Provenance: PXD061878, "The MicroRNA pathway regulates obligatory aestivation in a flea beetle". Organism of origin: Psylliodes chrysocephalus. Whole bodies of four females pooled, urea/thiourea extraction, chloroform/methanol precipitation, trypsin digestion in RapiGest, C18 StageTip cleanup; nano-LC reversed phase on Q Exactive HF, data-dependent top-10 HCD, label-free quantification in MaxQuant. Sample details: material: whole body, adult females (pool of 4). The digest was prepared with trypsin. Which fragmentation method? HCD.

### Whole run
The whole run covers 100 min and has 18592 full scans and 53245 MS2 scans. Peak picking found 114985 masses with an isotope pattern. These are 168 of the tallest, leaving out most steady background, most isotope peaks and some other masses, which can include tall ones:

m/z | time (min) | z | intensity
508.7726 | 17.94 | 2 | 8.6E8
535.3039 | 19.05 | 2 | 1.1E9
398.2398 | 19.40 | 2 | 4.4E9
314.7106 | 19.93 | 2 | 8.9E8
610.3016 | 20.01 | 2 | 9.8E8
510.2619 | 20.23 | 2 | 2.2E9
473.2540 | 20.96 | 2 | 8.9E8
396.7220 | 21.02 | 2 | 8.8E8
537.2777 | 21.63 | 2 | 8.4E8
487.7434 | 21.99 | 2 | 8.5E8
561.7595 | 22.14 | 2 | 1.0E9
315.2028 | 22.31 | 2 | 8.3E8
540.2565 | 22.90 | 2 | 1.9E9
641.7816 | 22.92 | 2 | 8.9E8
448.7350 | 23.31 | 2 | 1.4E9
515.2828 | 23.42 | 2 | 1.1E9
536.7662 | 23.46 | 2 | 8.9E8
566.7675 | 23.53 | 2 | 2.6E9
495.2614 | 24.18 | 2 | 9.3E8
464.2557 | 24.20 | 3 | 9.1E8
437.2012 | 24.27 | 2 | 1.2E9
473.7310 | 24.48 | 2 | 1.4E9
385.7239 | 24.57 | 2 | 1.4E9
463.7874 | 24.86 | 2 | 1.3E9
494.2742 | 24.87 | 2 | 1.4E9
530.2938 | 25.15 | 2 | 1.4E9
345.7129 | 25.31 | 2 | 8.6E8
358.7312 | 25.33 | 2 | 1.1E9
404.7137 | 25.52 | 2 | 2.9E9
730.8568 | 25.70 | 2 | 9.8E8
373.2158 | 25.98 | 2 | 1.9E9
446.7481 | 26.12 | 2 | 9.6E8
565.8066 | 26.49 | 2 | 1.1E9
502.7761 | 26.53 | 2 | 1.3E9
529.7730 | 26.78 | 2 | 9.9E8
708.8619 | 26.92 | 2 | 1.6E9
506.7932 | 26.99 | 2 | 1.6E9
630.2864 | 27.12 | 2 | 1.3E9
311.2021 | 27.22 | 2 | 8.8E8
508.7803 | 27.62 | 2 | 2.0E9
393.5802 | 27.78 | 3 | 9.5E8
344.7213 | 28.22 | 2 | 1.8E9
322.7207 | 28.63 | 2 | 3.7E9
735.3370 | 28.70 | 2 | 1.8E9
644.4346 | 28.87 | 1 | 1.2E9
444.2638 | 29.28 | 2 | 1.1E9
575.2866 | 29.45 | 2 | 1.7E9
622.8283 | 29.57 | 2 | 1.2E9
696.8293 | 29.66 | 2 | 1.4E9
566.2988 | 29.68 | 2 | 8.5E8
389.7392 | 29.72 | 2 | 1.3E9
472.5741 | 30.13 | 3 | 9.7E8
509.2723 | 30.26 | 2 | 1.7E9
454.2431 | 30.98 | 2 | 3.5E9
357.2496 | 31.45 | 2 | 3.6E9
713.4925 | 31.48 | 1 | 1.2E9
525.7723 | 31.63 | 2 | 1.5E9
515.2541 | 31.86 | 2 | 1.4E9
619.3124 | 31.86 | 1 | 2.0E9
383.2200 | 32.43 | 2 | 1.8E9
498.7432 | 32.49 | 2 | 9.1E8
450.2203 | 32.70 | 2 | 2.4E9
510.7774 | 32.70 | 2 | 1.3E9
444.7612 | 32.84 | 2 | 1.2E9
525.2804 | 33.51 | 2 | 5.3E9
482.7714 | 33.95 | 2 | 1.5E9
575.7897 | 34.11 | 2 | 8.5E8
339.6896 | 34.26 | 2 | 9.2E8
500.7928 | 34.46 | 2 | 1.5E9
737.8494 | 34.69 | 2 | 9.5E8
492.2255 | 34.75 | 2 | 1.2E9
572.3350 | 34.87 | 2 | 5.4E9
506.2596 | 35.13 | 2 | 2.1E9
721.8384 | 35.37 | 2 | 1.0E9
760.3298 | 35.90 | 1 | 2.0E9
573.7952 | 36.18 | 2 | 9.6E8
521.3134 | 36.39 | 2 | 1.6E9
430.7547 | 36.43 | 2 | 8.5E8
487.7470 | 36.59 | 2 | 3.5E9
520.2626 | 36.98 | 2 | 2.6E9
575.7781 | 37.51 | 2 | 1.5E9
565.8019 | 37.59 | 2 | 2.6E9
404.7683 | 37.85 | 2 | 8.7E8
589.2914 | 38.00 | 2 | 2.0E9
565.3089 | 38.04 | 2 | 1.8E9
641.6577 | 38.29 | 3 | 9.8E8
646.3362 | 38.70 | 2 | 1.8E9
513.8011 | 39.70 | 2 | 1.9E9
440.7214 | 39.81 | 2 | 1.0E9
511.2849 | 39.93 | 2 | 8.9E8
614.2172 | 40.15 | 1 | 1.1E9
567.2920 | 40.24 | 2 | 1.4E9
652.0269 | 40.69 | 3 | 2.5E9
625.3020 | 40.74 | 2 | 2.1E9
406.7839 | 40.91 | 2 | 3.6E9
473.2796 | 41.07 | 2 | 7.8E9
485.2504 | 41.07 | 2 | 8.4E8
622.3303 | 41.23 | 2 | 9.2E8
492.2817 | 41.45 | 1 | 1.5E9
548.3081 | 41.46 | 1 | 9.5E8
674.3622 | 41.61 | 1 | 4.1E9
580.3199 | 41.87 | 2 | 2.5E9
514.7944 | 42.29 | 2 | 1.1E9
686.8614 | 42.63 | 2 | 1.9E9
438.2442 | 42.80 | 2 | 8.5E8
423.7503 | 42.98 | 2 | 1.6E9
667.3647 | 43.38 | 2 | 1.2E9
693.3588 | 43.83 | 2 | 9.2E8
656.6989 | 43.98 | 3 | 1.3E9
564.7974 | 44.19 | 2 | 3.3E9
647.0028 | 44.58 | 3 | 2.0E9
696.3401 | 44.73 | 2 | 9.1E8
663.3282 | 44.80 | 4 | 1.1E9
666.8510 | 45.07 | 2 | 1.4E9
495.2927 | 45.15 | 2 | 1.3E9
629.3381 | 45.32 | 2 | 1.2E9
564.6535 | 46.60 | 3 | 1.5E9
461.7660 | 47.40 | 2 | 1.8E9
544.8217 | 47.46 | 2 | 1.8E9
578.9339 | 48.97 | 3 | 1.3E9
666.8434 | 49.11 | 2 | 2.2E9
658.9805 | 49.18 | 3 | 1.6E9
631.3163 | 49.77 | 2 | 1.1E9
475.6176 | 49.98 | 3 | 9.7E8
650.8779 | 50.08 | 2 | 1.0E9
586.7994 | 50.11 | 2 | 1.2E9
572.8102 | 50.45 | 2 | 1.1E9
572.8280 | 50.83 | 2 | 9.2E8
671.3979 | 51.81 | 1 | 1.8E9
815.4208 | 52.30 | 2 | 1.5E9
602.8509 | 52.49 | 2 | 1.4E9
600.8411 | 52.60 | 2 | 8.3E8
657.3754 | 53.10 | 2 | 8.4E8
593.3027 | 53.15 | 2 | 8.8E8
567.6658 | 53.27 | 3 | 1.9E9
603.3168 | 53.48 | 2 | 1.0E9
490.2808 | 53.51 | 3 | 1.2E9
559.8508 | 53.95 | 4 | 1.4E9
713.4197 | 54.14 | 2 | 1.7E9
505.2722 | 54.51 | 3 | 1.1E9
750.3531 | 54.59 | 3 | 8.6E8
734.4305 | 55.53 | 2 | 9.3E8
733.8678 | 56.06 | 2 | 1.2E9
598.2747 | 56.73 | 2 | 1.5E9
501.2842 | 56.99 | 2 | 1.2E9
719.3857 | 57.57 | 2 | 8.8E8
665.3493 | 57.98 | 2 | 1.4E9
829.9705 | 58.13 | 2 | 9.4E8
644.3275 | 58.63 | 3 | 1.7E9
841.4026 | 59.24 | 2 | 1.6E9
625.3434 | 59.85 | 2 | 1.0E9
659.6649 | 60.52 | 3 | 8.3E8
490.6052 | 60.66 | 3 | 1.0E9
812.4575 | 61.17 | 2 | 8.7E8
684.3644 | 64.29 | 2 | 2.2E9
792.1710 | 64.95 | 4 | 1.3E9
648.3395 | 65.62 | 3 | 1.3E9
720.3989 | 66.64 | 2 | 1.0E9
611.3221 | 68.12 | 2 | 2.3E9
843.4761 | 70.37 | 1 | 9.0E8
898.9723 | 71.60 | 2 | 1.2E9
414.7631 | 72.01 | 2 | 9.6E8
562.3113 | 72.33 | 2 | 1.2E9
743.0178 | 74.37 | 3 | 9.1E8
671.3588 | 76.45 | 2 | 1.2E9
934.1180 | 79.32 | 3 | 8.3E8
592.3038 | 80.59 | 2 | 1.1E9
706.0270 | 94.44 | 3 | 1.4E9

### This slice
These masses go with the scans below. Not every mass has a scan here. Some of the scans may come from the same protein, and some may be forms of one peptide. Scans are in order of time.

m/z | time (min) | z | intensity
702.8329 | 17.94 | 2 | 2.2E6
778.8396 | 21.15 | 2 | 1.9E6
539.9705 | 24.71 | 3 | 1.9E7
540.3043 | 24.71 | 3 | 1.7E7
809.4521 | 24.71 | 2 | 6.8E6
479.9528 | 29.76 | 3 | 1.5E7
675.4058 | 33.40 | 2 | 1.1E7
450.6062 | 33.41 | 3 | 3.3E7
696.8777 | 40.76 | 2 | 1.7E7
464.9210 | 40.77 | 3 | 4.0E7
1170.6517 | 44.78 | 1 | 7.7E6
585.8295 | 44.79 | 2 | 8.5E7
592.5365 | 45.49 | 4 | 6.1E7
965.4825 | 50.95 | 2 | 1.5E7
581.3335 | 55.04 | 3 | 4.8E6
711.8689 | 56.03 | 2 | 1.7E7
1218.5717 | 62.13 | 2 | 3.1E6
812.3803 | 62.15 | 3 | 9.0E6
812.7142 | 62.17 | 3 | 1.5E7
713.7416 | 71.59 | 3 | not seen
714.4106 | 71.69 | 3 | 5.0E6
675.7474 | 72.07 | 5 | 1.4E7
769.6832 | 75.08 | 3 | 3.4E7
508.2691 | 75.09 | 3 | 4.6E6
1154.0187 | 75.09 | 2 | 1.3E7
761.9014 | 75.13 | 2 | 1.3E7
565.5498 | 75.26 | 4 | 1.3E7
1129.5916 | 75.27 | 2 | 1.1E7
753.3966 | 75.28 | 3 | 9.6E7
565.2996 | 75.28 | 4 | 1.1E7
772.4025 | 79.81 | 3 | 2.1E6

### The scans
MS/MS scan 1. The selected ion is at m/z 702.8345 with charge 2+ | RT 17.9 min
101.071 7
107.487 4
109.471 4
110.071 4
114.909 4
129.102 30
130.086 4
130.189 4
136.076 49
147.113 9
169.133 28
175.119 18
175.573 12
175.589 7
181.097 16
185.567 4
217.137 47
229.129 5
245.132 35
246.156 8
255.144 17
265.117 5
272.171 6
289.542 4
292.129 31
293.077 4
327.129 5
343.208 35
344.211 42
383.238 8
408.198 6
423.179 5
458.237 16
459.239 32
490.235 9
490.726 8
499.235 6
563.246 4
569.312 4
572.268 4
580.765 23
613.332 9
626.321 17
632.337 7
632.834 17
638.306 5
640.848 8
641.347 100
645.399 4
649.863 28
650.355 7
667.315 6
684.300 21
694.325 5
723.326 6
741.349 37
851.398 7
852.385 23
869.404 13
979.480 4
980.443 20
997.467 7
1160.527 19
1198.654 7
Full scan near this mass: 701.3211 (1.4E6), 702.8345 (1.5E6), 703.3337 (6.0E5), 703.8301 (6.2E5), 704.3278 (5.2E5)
Ion assignments:
136.076 imm Y
217.137 a2
741.349 y7
245.132 b2
129.102 y1-H2O
852.385 y8-NH3
580.765 y10^2
980.443 y9-NH3
1160.527 y10
626.321 y6
869.404 y8
147.113 y1
490.235 y9-H2O^2
490.726 y9-NH3^2
383.238 y3
101.071 imm Q
851.398 y8-H2O
997.467 y9
499.235 y9^2
408.198 b3
694.325 p-NH3^2
110.071 imm H
569.312 y5
130.086 y1-NH3
Possible peptides:
1. LMYQQN[Deamidated]GADHVK (prob. 99%)

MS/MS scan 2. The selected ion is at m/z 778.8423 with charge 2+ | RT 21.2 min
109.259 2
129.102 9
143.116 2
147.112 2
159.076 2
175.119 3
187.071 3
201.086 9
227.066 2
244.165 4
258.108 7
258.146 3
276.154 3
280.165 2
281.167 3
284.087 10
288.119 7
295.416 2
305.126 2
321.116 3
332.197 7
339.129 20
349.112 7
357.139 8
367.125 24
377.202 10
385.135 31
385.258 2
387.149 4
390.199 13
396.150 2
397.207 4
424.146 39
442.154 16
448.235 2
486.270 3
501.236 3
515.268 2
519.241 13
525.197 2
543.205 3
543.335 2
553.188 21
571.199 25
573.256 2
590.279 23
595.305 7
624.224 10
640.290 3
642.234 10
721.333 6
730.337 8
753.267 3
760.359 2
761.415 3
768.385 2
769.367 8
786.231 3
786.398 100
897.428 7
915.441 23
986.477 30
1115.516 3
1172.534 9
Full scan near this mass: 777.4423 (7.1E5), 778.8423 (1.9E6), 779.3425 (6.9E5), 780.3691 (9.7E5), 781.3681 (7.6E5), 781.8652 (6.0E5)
Ion assignments:
786.398 y7
424.146 b5-H2O
385.135 b4
986.477 y9
571.199 b6
367.125 b4-H2O
915.441 y8
590.279 y5
553.188 b6-H2O
442.154 b5
390.199 y3
519.241 y4
284.087 b3
642.234 b7
624.224 b7-H2O
1172.534 y11
129.102 y1-H2O
201.086 internal EA
769.367 y7-NH3
357.139 a4
288.119 internal TGE
897.428 y8-H2O
258.108 internal GEA
387.149 internal GEAE
397.207 internal AEPV
640.290 internal PVAENE
753.267 b8-H2O
501.236 y4-H2O
187.071 internal GE
1115.516 y10
276.154 y2
258.146 y2-H2O
543.205 a6
227.066 b2
768.385 y7-H2O
147.112 y1
573.256 y5-NH3
159.076 internal GT
Possible peptides:
1. EN[Ammonia-loss]GTGEAEPVAENEK (prob. 70%)

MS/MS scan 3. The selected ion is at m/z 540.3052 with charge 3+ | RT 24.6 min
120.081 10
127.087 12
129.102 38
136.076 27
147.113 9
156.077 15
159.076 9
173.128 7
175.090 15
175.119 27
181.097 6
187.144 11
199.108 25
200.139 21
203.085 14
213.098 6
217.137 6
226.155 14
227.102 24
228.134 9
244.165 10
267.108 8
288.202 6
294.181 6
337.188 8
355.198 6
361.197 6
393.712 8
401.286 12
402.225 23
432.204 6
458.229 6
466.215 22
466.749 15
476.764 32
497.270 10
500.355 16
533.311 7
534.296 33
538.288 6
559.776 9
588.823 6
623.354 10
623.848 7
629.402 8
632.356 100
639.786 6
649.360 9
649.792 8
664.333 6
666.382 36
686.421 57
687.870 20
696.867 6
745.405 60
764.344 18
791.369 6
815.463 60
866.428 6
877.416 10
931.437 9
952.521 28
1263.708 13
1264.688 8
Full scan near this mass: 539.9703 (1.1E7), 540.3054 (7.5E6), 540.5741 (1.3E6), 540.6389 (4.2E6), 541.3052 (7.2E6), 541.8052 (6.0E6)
Ion assignments:
632.356 y11^2
745.405 y13^2
815.463 y7
686.421 y6
666.382 b6
534.296 p-NH3^3
476.764 y8^2
952.521 y8
175.119 y1
199.108 internal PT
227.102 internal PE
402.225 b7^2
687.870 y12-H2O^2
500.355 y4
466.749 b8^2
226.155 b2
1263.708 y11
401.286 y3
623.354 y11-H2O^2
497.270 y13^3
559.776 b10^2
649.360 b6-NH3
337.188 b3-H2O
393.712 b7-NH3^2
267.108 internal HE
629.402 y5
533.311 y9^2
623.848 y11-NH3^2
538.288 internal PEPTL
458.229 b8-NH3^2
355.198 b3
181.097 internal PT-H2O
288.202 y2
Possible peptides:
1. KPEPTLHEGEVLIR selected as M+1 (prob. 99%)

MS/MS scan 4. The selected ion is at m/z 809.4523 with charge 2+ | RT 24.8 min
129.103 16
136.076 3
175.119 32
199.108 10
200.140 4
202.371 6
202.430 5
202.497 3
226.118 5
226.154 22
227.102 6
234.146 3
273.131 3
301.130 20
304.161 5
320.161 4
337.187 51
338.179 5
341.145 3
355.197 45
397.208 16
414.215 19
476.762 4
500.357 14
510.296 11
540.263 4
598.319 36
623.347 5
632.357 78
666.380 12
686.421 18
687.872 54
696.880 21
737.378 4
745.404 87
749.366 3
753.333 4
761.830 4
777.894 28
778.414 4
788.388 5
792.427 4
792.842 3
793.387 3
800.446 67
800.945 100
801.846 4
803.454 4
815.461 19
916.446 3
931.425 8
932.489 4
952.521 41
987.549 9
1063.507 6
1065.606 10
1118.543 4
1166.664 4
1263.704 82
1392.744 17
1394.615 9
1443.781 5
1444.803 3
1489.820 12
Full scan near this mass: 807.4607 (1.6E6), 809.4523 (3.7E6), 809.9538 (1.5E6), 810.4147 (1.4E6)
Ion assignments:
800.945 p-NH3^2
745.404 y13^2
1263.704 y11
632.357 y11^2
800.446 p-H2O^2
687.872 y12-H2O^2
337.187 b3-H2O
355.197 b3
952.521 y8
175.119 y1
226.154 b2
696.880 y12^2
815.461 y7
686.421 y6
1392.744 y12
500.357 y4
1489.820 y13
666.380 b6
1065.606 y9
199.108 internal PT
227.102 internal PE
1443.781 b13
623.347 y11-H2O^2
1166.664 y10
932.489 b8
1118.543 b10
476.762 y8^2
Possible peptides:
1. KPEPTLHEGEVLIR (prob. 99%)

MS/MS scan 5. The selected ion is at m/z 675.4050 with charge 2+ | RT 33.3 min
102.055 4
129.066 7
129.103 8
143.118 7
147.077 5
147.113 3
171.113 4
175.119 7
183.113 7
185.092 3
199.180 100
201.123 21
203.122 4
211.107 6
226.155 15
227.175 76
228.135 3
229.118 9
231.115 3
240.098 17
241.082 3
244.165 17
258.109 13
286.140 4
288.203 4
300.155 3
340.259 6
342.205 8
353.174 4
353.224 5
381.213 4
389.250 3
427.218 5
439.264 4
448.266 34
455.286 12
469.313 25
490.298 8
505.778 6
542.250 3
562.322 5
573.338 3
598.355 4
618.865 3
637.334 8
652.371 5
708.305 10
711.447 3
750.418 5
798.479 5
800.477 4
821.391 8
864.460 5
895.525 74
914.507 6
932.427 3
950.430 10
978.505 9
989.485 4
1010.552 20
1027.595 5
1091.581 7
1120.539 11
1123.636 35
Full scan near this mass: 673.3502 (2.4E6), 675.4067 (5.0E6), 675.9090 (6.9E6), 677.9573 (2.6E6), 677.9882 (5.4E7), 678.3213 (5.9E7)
Ion assignments:
199.180 a2
227.175 b2
895.525 y8
1123.636 y10
448.266 y8^2
469.313 y4
201.123 internal SL
1010.552 y9
244.165 y2
226.155 y2-H2O
455.286 b4
229.118 internal LD
129.103 y1-H2O
342.205 internal ILD
183.113 internal SL-H2O
340.259 b3
505.778 y9^2
562.322 y10^2
798.479 y7
652.371 internal PSLEPK
427.218 internal PSLE
102.055 imm E
598.355 y5
439.264 y8-H2O^2
711.447 y6
147.113 y1
185.092 internal PS
618.865 y11^2
Possible peptides:
1. IILDPSLEPKPK (prob. 99%)

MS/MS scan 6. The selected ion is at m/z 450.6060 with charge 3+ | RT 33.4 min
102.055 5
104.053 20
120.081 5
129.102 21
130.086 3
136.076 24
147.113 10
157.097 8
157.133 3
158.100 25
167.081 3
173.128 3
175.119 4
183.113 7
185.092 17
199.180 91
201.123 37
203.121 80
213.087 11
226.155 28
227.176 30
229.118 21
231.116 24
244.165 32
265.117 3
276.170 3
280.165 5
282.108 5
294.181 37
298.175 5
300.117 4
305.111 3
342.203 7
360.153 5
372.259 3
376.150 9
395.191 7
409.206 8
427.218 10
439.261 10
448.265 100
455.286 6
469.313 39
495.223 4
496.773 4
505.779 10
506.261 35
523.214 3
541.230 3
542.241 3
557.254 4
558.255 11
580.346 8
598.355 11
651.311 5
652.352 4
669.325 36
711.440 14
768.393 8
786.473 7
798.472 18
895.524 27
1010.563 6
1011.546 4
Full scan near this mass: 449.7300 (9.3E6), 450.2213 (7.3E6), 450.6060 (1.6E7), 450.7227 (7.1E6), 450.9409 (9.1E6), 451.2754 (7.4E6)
Same neutral mass as scan 5, at another charge and at about the same time. The peaks in common include scan 5's y2, y4, y5, y6, y7, y8, y8^2 and y9^2.
Ion assignments:
448.265 y8^2
199.180 a2
469.313 y4
201.123 internal SL
244.165 y2
227.176 b2
226.155 y2-H2O
895.524 y8
129.102 y1-H2O
229.118 internal LD
798.472 y7
185.092 internal PS
711.440 y6
213.087 internal DP
598.355 y5
147.113 y1
439.261 y8-H2O^2
505.779 y9^2
427.218 internal PSLE
580.346 y5-H2O
157.097 internal PS-CO
183.113 internal SL-H2O
342.203 internal ILD
455.286 b4
102.055 imm E
282.108 internal DPS-H2O
298.175 internal PSL
280.165 internal PSL-H2O
300.117 internal DPS
496.773 y9-H2O^2
167.081 internal PS-H2O
173.128 internal SL-CO
130.086 y1-NH3
372.259 y3
Possible peptides:
1. IILDPSLEPKPK (prob. 99%)

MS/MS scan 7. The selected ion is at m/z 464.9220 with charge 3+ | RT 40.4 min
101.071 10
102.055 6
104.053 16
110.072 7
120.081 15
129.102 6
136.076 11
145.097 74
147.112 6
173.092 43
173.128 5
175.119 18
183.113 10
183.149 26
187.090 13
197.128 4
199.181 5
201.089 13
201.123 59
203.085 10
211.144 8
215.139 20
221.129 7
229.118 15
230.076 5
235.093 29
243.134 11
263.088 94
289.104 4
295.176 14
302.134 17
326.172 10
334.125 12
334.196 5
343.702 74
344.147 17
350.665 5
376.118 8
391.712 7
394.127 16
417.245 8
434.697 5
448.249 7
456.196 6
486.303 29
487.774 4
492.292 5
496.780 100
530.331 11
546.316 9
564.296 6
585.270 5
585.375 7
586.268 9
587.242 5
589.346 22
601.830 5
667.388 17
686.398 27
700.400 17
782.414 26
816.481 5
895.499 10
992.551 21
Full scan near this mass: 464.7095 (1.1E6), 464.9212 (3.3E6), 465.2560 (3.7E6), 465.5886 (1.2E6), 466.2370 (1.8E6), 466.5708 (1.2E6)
Ion assignments:
496.780 y8^2
145.097 a2
173.092 b2
782.414 y6
992.551 y8
175.119 y1
302.134 b3
667.388 y5
530.331 y4
326.172 internal EVP
895.499 y7
546.316 y9^2
417.245 y3
448.249 y7^2
110.072 imm H
391.712 y6^2
102.055 imm E
334.196 y5^2
601.830 y10-H2O^2
487.774 y8-H2O^2
Possible peptides:
1. TAEVPIDHLLER (prob. 99%)

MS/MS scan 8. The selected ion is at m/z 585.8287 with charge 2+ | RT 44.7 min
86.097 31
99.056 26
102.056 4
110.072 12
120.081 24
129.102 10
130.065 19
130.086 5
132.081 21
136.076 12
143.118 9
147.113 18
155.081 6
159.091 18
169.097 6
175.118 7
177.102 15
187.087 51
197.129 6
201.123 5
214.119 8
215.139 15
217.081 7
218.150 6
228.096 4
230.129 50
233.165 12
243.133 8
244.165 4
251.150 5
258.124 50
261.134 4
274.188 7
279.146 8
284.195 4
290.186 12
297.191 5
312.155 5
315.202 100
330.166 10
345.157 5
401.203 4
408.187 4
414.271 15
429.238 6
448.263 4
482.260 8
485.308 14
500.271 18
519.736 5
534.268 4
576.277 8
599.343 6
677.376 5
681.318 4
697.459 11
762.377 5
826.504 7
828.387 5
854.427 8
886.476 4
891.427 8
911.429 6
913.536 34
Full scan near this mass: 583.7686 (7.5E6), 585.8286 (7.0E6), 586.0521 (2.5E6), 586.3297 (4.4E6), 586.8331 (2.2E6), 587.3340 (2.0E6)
Ion assignments:
315.202 y3
258.124 b2
230.129 a2
913.536 y9
86.097 imm L/I
147.113 y1
159.091 imm W
414.271 y4
215.139 internal EL-CO
485.308 y5
697.459 y7
330.166 internal SEL
129.102 y1-H2O
243.133 internal EL
826.504 y8
217.081 internal SE
218.150 y2
197.129 internal VP
429.238 internal SELV
169.097 internal PA
297.191 y3-H2O
345.157 b3
130.086 y1-NH3
201.123 y2-NH3
312.155 internal SEL-H2O
284.195 internal LVA
448.263 y9-H2O^2
102.056 imm E
Possible peptides:
1. AWSELVAVPAK (prob. 99%)

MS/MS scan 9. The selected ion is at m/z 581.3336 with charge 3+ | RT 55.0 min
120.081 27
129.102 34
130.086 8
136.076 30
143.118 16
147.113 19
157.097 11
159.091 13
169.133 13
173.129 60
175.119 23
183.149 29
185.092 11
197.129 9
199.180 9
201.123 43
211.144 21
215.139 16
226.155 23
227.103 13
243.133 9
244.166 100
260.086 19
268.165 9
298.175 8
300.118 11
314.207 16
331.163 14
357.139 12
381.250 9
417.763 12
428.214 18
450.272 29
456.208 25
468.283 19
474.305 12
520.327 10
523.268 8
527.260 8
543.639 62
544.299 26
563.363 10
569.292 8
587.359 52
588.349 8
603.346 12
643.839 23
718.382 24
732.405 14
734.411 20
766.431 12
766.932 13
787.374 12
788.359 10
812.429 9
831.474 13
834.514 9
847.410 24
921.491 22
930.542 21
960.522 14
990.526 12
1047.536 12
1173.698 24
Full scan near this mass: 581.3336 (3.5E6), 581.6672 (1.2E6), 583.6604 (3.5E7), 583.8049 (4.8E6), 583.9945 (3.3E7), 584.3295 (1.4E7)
Ion assignments:
244.166 y2
543.639 y15^3
587.359 y10^2
129.102 y1-H2O
183.149 a2
456.208 internal PSDGV
1173.698 y10
643.839 b12^2
226.155 y2-H2O
211.144 b2
147.113 y1
260.086 internal SDG
766.932 y14^2 isotope
766.431 y14^2
474.305 y8^2
417.763 y7^2
357.139 internal PSDG
300.118 internal PSD
834.514 y7
298.175 b3
523.268 b10^2
569.292 b6
130.086 y1-NH3
Possible peptides:
1. LPSDGVPEIHLQLVPK (prob. 99%)

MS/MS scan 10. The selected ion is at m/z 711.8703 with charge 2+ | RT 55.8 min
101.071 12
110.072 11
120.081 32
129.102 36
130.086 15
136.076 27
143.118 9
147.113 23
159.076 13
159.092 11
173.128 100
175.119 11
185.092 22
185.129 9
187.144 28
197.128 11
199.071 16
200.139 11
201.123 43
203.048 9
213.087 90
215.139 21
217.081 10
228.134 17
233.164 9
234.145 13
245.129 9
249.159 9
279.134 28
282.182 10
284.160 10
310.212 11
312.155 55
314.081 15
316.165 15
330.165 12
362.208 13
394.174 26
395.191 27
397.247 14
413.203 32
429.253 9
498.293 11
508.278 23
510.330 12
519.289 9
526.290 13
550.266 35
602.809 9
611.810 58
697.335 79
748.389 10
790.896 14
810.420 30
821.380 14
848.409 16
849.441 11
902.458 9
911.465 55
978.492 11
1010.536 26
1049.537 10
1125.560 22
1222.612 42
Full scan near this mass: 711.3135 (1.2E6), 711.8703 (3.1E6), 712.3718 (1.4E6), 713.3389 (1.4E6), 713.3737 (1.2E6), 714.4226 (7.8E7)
Ion assignments:
173.128 a2
213.087 internal PD
697.335 y6
611.810 y11^2
312.155 internal VPD
911.465 y8
201.123 b2
1222.612 y11
129.102 y1-H2O
550.266 y5
120.081 imm F
413.203 b4
810.420 y7
187.144 internal TI-CO
395.191 b4-H2O
394.174 y3
1010.536 y9
147.113 y1
1125.560 y10
185.092 internal PD-CO
215.139 internal TI
130.086 y1-NH3
362.208 internal TIF
234.145 y2
526.290 internal PDVTI
197.128 internal VP
602.809 y11-H2O^2
Possible peptides:
1. TVPDVTIFGVC[Carbamidomethyl]SK (prob. 99%)

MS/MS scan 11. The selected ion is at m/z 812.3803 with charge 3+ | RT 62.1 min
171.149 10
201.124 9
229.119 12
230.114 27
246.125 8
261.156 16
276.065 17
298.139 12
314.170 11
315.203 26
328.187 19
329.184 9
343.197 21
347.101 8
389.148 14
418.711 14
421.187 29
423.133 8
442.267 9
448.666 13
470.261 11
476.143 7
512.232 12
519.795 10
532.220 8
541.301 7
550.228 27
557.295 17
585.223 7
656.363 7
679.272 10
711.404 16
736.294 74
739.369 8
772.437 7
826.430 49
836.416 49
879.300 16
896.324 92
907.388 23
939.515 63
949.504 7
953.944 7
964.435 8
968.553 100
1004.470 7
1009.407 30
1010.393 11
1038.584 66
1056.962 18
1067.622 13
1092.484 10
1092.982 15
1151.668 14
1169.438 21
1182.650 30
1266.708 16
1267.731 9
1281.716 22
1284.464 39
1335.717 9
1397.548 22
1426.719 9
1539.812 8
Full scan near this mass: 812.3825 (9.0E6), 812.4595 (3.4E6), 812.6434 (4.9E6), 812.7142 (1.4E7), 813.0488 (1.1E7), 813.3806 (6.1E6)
Ion assignments:
896.324 y7
736.294 y6
1038.584 b10
939.515 b9
826.430 b8
1284.464 y10
1009.407 y8
421.187 y3
550.228 y4
315.203 b3
1397.548 y11
1169.438 y9
328.187 internal DIV
276.065 internal DC[Carbamidomethyl]
261.156 y2
711.404 b7
879.300 y7-NH3
389.148 internal LDC[Carbamidomethyl]
1151.668 b11
448.666 y7^2
512.232 internal PEGID
229.119 internal ID
470.261 b9^2
679.272 y5
519.795 b10^2
201.124 internal ID-CO
1426.719 b13
532.220 y4-H2O
347.101 internal C[Carbamidomethyl]GE
1539.812 b14
476.143 internal C[Carbamidomethyl]GEE
541.301 b5
585.223 y9^2
Possible peptides:
1. KVSPEGIDIVLDC[Carbamidomethyl]LC[Carbamidomethyl]GEEC[Carbamidomethyl]NK (prob. 99%)
Likely also present: TGAIVDVPVGEQILGR (2+), giving b3 230.114, b4 343.197, b5 442.267, b6 557.295, b7 656.363, y9 968.553, y10 1067.622, y11 1182.650, y12 1281.716

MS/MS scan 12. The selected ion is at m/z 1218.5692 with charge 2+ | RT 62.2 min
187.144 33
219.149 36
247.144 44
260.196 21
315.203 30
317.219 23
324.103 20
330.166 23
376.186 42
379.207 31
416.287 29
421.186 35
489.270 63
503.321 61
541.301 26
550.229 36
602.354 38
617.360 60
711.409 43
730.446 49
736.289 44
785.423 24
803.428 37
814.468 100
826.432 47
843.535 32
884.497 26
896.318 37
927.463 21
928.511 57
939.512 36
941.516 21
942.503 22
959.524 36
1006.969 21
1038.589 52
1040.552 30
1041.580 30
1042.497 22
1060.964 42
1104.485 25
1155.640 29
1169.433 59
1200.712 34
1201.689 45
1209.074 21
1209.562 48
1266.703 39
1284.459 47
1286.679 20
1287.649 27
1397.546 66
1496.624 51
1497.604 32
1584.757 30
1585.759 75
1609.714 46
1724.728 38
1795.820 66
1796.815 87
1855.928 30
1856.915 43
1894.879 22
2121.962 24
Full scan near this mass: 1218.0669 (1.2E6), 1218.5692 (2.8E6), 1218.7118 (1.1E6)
Ion assignments:
1397.546 y11
1169.433 y9
1038.589 b10
1496.624 y12
1209.562 p-NH3^2
1284.459 y10
826.432 b8
1609.714 y13
736.289 y6
711.409 b7
1060.964 y18^2
1266.703 b12
1724.728 y14
896.318 y7
939.512 b9
550.229 y4
421.186 y3
315.203 b3
541.301 b5
1104.485 y19^2
1209.074 p-H2O^2
Possible peptides:
1. KVSPEGIDIVLDC[Carbamidomethyl]LC[Carbamidomethyl]GEEC[Carbamidomethyl]NK selected as M+1 (prob. 99%)

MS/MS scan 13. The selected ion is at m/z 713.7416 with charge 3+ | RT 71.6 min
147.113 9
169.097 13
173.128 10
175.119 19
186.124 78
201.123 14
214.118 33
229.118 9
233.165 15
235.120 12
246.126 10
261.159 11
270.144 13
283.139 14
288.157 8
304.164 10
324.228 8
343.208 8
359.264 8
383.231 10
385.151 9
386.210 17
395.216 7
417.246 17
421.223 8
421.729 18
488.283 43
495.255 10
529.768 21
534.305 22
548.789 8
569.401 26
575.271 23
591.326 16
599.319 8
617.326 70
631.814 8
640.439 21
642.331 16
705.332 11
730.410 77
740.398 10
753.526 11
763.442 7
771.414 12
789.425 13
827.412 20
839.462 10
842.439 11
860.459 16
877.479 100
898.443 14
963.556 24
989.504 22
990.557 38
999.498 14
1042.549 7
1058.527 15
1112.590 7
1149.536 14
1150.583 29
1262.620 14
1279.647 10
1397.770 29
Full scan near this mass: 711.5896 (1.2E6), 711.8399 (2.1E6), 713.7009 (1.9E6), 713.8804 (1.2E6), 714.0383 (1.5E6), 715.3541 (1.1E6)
Ion assignments:
186.124 a2
214.118 b2
1397.770 y13
569.401 y5
963.556 y18^2
640.439 y6
283.139 b3-H2O
270.144 internal SIS-H2O
753.526 y7
147.113 y1
324.228 internal PIL
288.157 internal SIS
359.264 y3
763.442 y14^2
Possible peptides:
1. NVSISIKPDSVDMLAPILVK (prob. 90%)

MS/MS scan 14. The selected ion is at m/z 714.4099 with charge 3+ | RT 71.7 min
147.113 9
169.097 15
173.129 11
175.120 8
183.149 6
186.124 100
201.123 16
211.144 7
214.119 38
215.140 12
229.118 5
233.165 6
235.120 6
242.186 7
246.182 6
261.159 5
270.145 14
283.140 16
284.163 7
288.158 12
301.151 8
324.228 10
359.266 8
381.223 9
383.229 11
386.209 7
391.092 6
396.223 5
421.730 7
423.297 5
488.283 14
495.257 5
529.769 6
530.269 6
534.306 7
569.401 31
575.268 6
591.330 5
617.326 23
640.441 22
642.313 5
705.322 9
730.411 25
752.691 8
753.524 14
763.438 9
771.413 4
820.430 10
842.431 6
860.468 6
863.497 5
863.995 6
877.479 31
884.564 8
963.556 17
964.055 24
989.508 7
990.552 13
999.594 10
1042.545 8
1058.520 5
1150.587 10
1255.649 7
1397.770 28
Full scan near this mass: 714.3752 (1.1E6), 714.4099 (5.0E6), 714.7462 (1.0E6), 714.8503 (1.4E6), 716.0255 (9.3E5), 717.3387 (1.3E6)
Ion assignments:
186.124 a2
214.119 b2
569.401 y5
1397.770 y13
964.055 y18^2 isotope
640.441 y6
963.556 y18^2
201.123 internal SI
283.140 b3-H2O
169.097 internal AP
753.524 y7
270.145 internal SIS-H2O
288.158 internal SIS
173.129 internal SI-CO
324.228 internal PIL
999.594 y9
147.113 y1
763.438 y14^2
359.266 y3
884.564 y8
301.151 b3
211.144 internal PI
242.186 internal IK
1255.649 b12
183.149 internal PI-CO
246.182 y2
863.995 y16^2 isotope
396.223 b4-H2O
423.297 internal PILV
863.497 y16^2
Possible peptides:
1. NVSISIKPDSVDMLAPILVK selected as M+2 (prob. 99%)

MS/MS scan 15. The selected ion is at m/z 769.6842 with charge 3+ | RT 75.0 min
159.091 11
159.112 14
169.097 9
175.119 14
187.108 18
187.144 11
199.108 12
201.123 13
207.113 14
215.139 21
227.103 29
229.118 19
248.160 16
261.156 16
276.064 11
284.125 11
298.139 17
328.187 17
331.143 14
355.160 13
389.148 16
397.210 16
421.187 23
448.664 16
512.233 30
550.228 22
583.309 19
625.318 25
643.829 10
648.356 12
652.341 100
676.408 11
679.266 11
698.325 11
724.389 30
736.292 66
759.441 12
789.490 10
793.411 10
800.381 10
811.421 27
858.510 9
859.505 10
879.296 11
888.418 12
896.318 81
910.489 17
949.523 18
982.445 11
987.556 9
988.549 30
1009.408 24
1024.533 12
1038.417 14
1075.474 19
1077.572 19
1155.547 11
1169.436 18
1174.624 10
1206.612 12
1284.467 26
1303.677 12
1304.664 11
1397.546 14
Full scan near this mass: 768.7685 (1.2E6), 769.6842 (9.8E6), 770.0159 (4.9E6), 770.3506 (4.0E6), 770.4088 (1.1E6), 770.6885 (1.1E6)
Relative to scan 11, the neutral mass is about 128.09 Da lighter. Shared peaks include that scan's y5, y6, y7, y7^2, y8, y9, y10 and y11. Moved by the same mass: that scan's b7 to 583.309 (b6 here), b9 to 811.421 (b8 here), b10 to 910.489 (b9 here).
Ion assignments:
896.318 y7
736.292 y6
512.233 internal PEGID
811.421 b8
1284.467 y10
625.318 internal PEGIDI
1009.408 y8
421.187 y3
550.228 y4
583.309 b6
1169.436 y9
187.108 b2
910.489 b9
328.187 internal DIV
389.148 internal LDC[Carbamidomethyl]
397.210 internal PEGI
261.156 y2
448.664 y7^2
159.112 a2
331.143 internal LC[Carbamidomethyl]G
1397.546 y11
879.296 y7-NH3
679.266 y5
284.125 internal PEG
793.411 b8-H2O
169.097 b2-H2O
Possible peptides:
1. VSPEGIDIVLDC[Carbamidomethyl]LC[Carbamidomethyl]GEEC[Carbamidomethyl]NK (prob. 99%)

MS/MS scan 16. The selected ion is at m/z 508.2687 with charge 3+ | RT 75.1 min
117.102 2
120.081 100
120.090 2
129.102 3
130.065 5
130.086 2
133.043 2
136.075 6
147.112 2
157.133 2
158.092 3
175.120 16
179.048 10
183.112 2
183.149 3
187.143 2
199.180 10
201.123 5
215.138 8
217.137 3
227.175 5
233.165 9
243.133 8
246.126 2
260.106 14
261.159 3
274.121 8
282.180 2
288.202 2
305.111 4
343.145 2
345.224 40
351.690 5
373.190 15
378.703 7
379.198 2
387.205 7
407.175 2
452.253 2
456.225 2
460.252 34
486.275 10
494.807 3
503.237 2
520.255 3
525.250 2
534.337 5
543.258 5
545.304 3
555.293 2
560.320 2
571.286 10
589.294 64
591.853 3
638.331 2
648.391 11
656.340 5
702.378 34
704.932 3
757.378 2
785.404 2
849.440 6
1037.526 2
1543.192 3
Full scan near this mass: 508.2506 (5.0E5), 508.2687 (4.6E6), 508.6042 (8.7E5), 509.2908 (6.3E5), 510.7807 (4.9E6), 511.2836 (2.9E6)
Ion assignments:
120.081 imm F
589.294 y5
345.224 y3
460.252 y4
702.378 y6
175.120 y1
373.190 b3
260.106 b2
486.275 b4
571.286 y5-H2O
199.180 internal LI-CO
233.165 internal FL-CO
215.138 internal LE-CO
274.121 internal C[Carbamidomethyl]L
243.133 internal LE
387.205 internal C[Carbamidomethyl]LI
849.440 y7
656.340 b6-H2O
201.123 internal IS
351.690 y6^2
227.175 internal LI
261.159 internal FL
158.092 y1-NH3
183.112 internal IS-H2O
288.202 y2
555.293 b5-H2O
246.126 internal C[Carbamidomethyl]L-CO
133.043 imm C(cam)
1037.526 y9
Possible peptides:
1. VC[Carbamidomethyl]LISTFLEDGLR (prob. 99%)

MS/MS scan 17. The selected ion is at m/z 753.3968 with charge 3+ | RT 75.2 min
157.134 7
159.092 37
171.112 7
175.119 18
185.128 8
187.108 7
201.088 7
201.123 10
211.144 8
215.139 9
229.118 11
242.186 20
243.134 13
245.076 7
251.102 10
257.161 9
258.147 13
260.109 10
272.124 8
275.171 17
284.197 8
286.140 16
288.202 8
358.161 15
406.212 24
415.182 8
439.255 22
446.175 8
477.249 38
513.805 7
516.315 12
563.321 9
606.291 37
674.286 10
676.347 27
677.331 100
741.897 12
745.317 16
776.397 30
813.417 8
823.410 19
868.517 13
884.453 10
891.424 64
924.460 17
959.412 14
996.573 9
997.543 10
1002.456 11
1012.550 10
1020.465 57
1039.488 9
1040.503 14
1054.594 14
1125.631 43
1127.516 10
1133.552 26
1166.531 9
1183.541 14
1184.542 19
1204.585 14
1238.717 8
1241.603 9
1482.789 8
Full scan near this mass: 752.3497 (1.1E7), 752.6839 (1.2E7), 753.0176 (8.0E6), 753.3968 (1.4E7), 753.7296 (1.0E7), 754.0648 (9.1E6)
Ion assignments:
677.331 y6
891.424 y8
1020.465 y9
1125.631 b10
477.249 y4
159.092 imm W
606.291 y5
776.397 y7
1133.552 y10
406.212 y3
439.255 internal PLLD
242.186 b2
275.171 y2
286.140 internal DVA
358.161 internal LED
1054.594 b9
1204.585 y11
243.134 internal LE
868.517 b8
258.147 y2-NH3
741.897 b13^2
229.118 internal LD
1002.456 y9-H2O
201.123 internal LD-CO
260.109 internal MQ
563.321 b10^2
257.161 y2-H2O
215.139 internal LE-CO
272.124 internal AEA
415.182 internal EDVA
211.144 internal PL
1238.717 b11
185.128 internal AL
1482.789 b13
201.088 internal AE
157.134 internal AL-CO
171.112 internal VA
245.076 internal ED
Possible peptides:
1. IKPLLDSTWALEDVAEAMQK (prob. 99%)

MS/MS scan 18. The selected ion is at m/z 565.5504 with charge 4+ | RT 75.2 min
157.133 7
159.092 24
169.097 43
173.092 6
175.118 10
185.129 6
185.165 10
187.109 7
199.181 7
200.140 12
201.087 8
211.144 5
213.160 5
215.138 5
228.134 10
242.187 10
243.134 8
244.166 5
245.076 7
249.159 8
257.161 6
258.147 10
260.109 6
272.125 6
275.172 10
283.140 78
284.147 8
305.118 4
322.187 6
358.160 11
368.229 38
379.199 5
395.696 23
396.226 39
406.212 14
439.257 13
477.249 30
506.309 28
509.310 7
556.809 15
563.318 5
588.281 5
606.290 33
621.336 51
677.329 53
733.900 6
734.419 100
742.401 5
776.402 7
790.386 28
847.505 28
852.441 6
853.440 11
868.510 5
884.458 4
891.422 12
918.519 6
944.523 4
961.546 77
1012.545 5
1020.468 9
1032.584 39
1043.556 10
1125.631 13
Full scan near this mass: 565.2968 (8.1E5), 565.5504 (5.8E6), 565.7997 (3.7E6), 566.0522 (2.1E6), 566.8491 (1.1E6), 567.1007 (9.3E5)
Ion assignments:
677.329 y6
606.290 y5
477.249 y4
159.092 imm W
406.212 y3
1125.631 b10
439.257 internal PLLD
891.422 y8
358.160 internal LED
242.187 b2
258.147 y2-NH3
275.172 y2
1020.468 y9
776.402 y7
257.161 y2-H2O
272.125 internal AEA
588.281 y5-H2O
868.510 b8
563.318 b10^2
Possible peptides:
1. IKPLLDSTWALEDVAEAMQK selected as M+1 (prob. 99%)

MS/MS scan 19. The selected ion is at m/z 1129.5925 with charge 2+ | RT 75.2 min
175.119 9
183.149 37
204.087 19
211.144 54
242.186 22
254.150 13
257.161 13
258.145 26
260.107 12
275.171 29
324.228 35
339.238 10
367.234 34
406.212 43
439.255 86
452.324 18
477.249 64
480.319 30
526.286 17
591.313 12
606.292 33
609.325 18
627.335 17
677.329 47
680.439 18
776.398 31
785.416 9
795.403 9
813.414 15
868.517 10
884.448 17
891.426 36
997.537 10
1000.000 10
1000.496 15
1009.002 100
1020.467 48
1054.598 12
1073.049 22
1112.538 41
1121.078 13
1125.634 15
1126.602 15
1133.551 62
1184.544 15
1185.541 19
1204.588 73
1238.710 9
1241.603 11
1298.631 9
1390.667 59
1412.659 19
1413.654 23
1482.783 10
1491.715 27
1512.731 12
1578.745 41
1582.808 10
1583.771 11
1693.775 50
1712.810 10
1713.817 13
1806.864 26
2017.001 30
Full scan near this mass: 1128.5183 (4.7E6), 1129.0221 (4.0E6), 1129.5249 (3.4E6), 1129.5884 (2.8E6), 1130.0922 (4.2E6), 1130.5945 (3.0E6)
The same neutral mass as scan 17, in a different charge state and at about the same time. The peaks in common include scan 17's y4, y5, y6, y7, y8, y9, y10 and y11.
Ion assignments:
1009.002 y18^2
439.255 internal PLLD
1204.588 y11
477.249 y4
1133.551 y10
1390.667 y12
211.144 internal PL
1693.775 y15
1020.467 y9
677.329 y6
406.212 y3
1578.745 y14
183.149 internal PL-CO
891.426 y8
324.228 internal PLL
606.292 y5
776.398 y7
2017.001 y18
275.171 y2
1491.715 y13
258.145 y2-NH3
1806.864 y16
1073.049 y19^2
242.186 b2
452.324 b4
680.439 b6
526.286 internal PLLDS
627.335 internal PLLDST
1000.496 y18-NH3^2
1125.634 b10
1121.078 p-NH3^2
257.161 y2-H2O
1054.598 b9
260.107 internal MQ
1000.000 y18-H2O^2
1482.783 b13
868.517 b8
339.238 b3
1238.710 b11
Possible peptides:
1. IKPLLDSTWALEDVAEAMQK (prob. 99%)

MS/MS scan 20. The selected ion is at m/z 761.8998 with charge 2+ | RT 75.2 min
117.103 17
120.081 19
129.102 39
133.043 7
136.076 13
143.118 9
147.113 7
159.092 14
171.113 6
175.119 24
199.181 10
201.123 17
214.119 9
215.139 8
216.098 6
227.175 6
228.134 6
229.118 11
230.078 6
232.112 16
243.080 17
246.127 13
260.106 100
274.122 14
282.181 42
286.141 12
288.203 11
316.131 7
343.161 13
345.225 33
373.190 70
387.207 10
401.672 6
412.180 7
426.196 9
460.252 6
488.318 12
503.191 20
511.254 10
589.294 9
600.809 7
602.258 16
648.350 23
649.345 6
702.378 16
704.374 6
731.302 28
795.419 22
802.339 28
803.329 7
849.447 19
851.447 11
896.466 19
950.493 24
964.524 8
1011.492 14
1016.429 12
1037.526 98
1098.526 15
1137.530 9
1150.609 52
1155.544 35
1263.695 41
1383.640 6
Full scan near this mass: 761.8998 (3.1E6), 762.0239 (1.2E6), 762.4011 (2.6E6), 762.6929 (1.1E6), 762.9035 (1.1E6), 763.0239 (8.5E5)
The same neutral mass as scan 16, in a different charge state and at about the same time. The peaks in common include scan 16's y1, y2, y3, y4, y5, y6, y7 and y9.
Ion assignments:
260.106 b2
1037.526 y9
373.190 b3
1150.609 y10
1263.695 y11
345.225 y3
175.119 y1
950.493 y8
849.447 y7
120.081 imm F
201.123 internal IS
702.378 y6
232.112 a2
274.122 internal C[Carbamidomethyl]L
246.127 internal C[Carbamidomethyl]L-CO
286.141 internal DGL
288.203 y2
199.181 internal LI-CO
387.207 internal C[Carbamidomethyl]LI
143.118 internal GL-CO
589.294 y5
133.043 imm C(cam)
171.113 internal GL
460.252 y4
227.175 internal LI
Possible peptides:
1. VC[Carbamidomethyl]LISTFLEDGLR (prob. 99%)

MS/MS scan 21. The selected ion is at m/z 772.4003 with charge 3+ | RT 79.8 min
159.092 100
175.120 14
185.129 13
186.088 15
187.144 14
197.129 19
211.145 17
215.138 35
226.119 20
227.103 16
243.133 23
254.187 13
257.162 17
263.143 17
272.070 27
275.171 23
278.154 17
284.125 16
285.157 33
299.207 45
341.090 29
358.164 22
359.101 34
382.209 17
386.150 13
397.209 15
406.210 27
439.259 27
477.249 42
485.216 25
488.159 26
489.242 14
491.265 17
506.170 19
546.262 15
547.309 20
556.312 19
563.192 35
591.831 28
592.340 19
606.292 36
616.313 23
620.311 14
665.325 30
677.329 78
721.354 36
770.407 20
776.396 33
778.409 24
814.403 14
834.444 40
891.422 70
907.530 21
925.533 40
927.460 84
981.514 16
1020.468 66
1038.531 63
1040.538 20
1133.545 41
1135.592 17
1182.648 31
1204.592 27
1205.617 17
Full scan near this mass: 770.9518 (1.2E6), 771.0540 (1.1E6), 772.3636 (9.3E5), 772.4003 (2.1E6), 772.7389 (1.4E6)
Ion assignments:
159.092 imm W
677.329 y6
891.422 y8
1020.468 y9
299.207 b2
477.249 y4
1133.545 y10
925.533 b8
606.292 y5
215.138 internal LE-CO
776.396 y7
1182.648 b10
591.831 b10^2
406.210 y3
1204.592 y11
275.171 y2
243.133 internal LE
358.164 internal LED
907.530 b8-H2O
547.309 b9-H2O^2
770.407 b13^2
556.312 b9^2
257.162 y2-H2O
211.145 internal PL
185.129 internal AL
Possible peptides:
1. [Carbamidomethyl]-IKPLLDSTWALEDVAEAMQK (prob. 30%)
2. IK[Carbamidomethyl]PLLDSTWALEDVAEAMQK (prob. 30%)
These differ only in where the modification sits.

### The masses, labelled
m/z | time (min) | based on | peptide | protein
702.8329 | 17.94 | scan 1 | LMYQQN[Deamidated]GADHVK | Enoyl reductase (ER) domain-containing protein (A0A9P0CLS0)
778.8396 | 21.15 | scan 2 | EN[Ammonia-loss]GTGEAEPVAENEK (uncertain) | Enoyl reductase (ER) domain-containing protein (A0A9P0CLS0), if the peptide is right
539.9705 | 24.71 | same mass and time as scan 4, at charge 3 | KPEPTLHEGEVLIR | Enoyl reductase (ER) domain-containing protein (A0A9P0CLS0)
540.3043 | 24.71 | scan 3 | KPEPTLHEGEVLIR selected as M+1 | Enoyl reductase (ER) domain-containing protein (A0A9P0CLS0)
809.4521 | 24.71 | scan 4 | KPEPTLHEGEVLIR | Enoyl reductase (ER) domain-containing protein (A0A9P0CLS0)
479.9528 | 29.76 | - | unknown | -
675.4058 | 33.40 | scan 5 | IILDPSLEPKPK | Enoyl reductase (ER) domain-containing protein (A0A9P0CLS0)
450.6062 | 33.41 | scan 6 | IILDPSLEPKPK | Enoyl reductase (ER) domain-containing protein (A0A9P0CLS0)
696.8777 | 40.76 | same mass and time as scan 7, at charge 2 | TAEVPIDHLLER | Enoyl reductase (ER) domain-containing protein (A0A9P0CLS0)
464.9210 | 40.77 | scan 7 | TAEVPIDHLLER | Enoyl reductase (ER) domain-containing protein (A0A9P0CLS0)
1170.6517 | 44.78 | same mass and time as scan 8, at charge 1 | AWSELVAVPAK | Enoyl reductase (ER) domain-containing protein (A0A9P0CLS0)
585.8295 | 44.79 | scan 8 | AWSELVAVPAK | Enoyl reductase (ER) domain-containing protein (A0A9P0CLS0)
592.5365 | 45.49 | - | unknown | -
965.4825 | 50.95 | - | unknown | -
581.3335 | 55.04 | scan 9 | LPSDGVPEIHLQLVPK | DNA/pantothenate metabolism flavoprotein C-terminal domain-containing protein (A0A9P0D780)
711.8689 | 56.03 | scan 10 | TVPDVTIFGVC[Carbamidomethyl]SK | Enoyl reductase (ER) domain-containing protein (A0A9P0CLS0)
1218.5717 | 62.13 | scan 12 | KVSPEGIDIVLDC[Carbamidomethyl]LC[Carbamidomethyl]GEEC[Carbamidomethyl]NK selected as M+1 | Enoyl reductase (ER) domain-containing protein (A0A9P0CLS0)
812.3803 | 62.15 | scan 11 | KVSPEGIDIVLDC[Carbamidomethyl]LC[Carbamidomethyl]GEEC[Carbamidomethyl]NK | Enoyl reductase (ER) domain-containing protein (A0A9P0CLS0)
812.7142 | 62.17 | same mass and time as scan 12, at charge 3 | KVSPEGIDIVLDC[Carbamidomethyl]LC[Carbamidomethyl]GEEC[Carbamidomethyl]NK selected as M+1 | Enoyl reductase (ER) domain-containing protein (A0A9P0CLS0)
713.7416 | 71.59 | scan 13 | NVSISIKPDSVDMLAPILVK | DNA/pantothenate metabolism flavoprotein C-terminal domain-containing protein (A0A9P0D780)
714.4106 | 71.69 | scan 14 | NVSISIKPDSVDMLAPILVK selected as M+2 | DNA/pantothenate metabolism flavoprotein C-terminal domain-containing protein (A0A9P0D780)
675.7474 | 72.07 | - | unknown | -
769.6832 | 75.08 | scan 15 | VSPEGIDIVLDC[Carbamidomethyl]LC[Carbamidomethyl]GEEC[Carbamidomethyl]NK | Enoyl reductase (ER) domain-containing protein (A0A9P0CLS0)
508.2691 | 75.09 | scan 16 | VC[Carbamidomethyl]LISTFLEDGLR | Cargo transport protein erv29 (A0A9P0CET8)
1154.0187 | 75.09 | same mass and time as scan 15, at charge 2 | VSPEGIDIVLDC[Carbamidomethyl]LC[Carbamidomethyl]GEEC[Carbamidomethyl]NK | Enoyl reductase (ER) domain-containing protein (A0A9P0CLS0)
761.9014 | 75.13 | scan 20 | VC[Carbamidomethyl]LISTFLEDGLR | Cargo transport protein erv29 (A0A9P0CET8)
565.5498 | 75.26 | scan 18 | IKPLLDSTWALEDVAEAMQK selected as M+1 | Enoyl reductase (ER) domain-containing protein (A0A9P0CLS0)
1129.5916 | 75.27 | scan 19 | IKPLLDSTWALEDVAEAMQK | Enoyl reductase (ER) domain-containing protein (A0A9P0CLS0)
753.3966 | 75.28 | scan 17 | IKPLLDSTWALEDVAEAMQK | Enoyl reductase (ER) domain-containing protein (A0A9P0CLS0)
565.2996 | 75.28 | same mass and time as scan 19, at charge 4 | IKPLLDSTWALEDVAEAMQK | Enoyl reductase (ER) domain-containing protein (A0A9P0CLS0)
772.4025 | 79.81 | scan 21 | [Carbamidomethyl]-IKPLLDSTWALEDVAEAMQK (only a guess) | Enoyl reductase (ER) domain-containing protein (A0A9P0CLS0), if the peptide is right

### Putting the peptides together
- Scans 1, 3, 4, 5, 6, 7, 8, 10, 11, 12, 15, 17, 18 and 19: 9 peptides of Enoyl reductase (ER) domain-containing protein (PSYICH_LOCUS2328, A0A9P0CLS0). These scans cover residues 69-82, 142-152, 211-223, 231-242, 252-272, 332-343, 358-377 and 387-398 of its 460 residues. Scans 2 and 21 may belong here too.
- Scans 9, 13 and 14: 2 peptides of DNA/pantothenate metabolism flavoprotein C-terminal domain-containing protein (PSYICH_LOCUS13943, A0A9P0D780). These scans cover residues 115-134 and 196-211 of its 310 residues.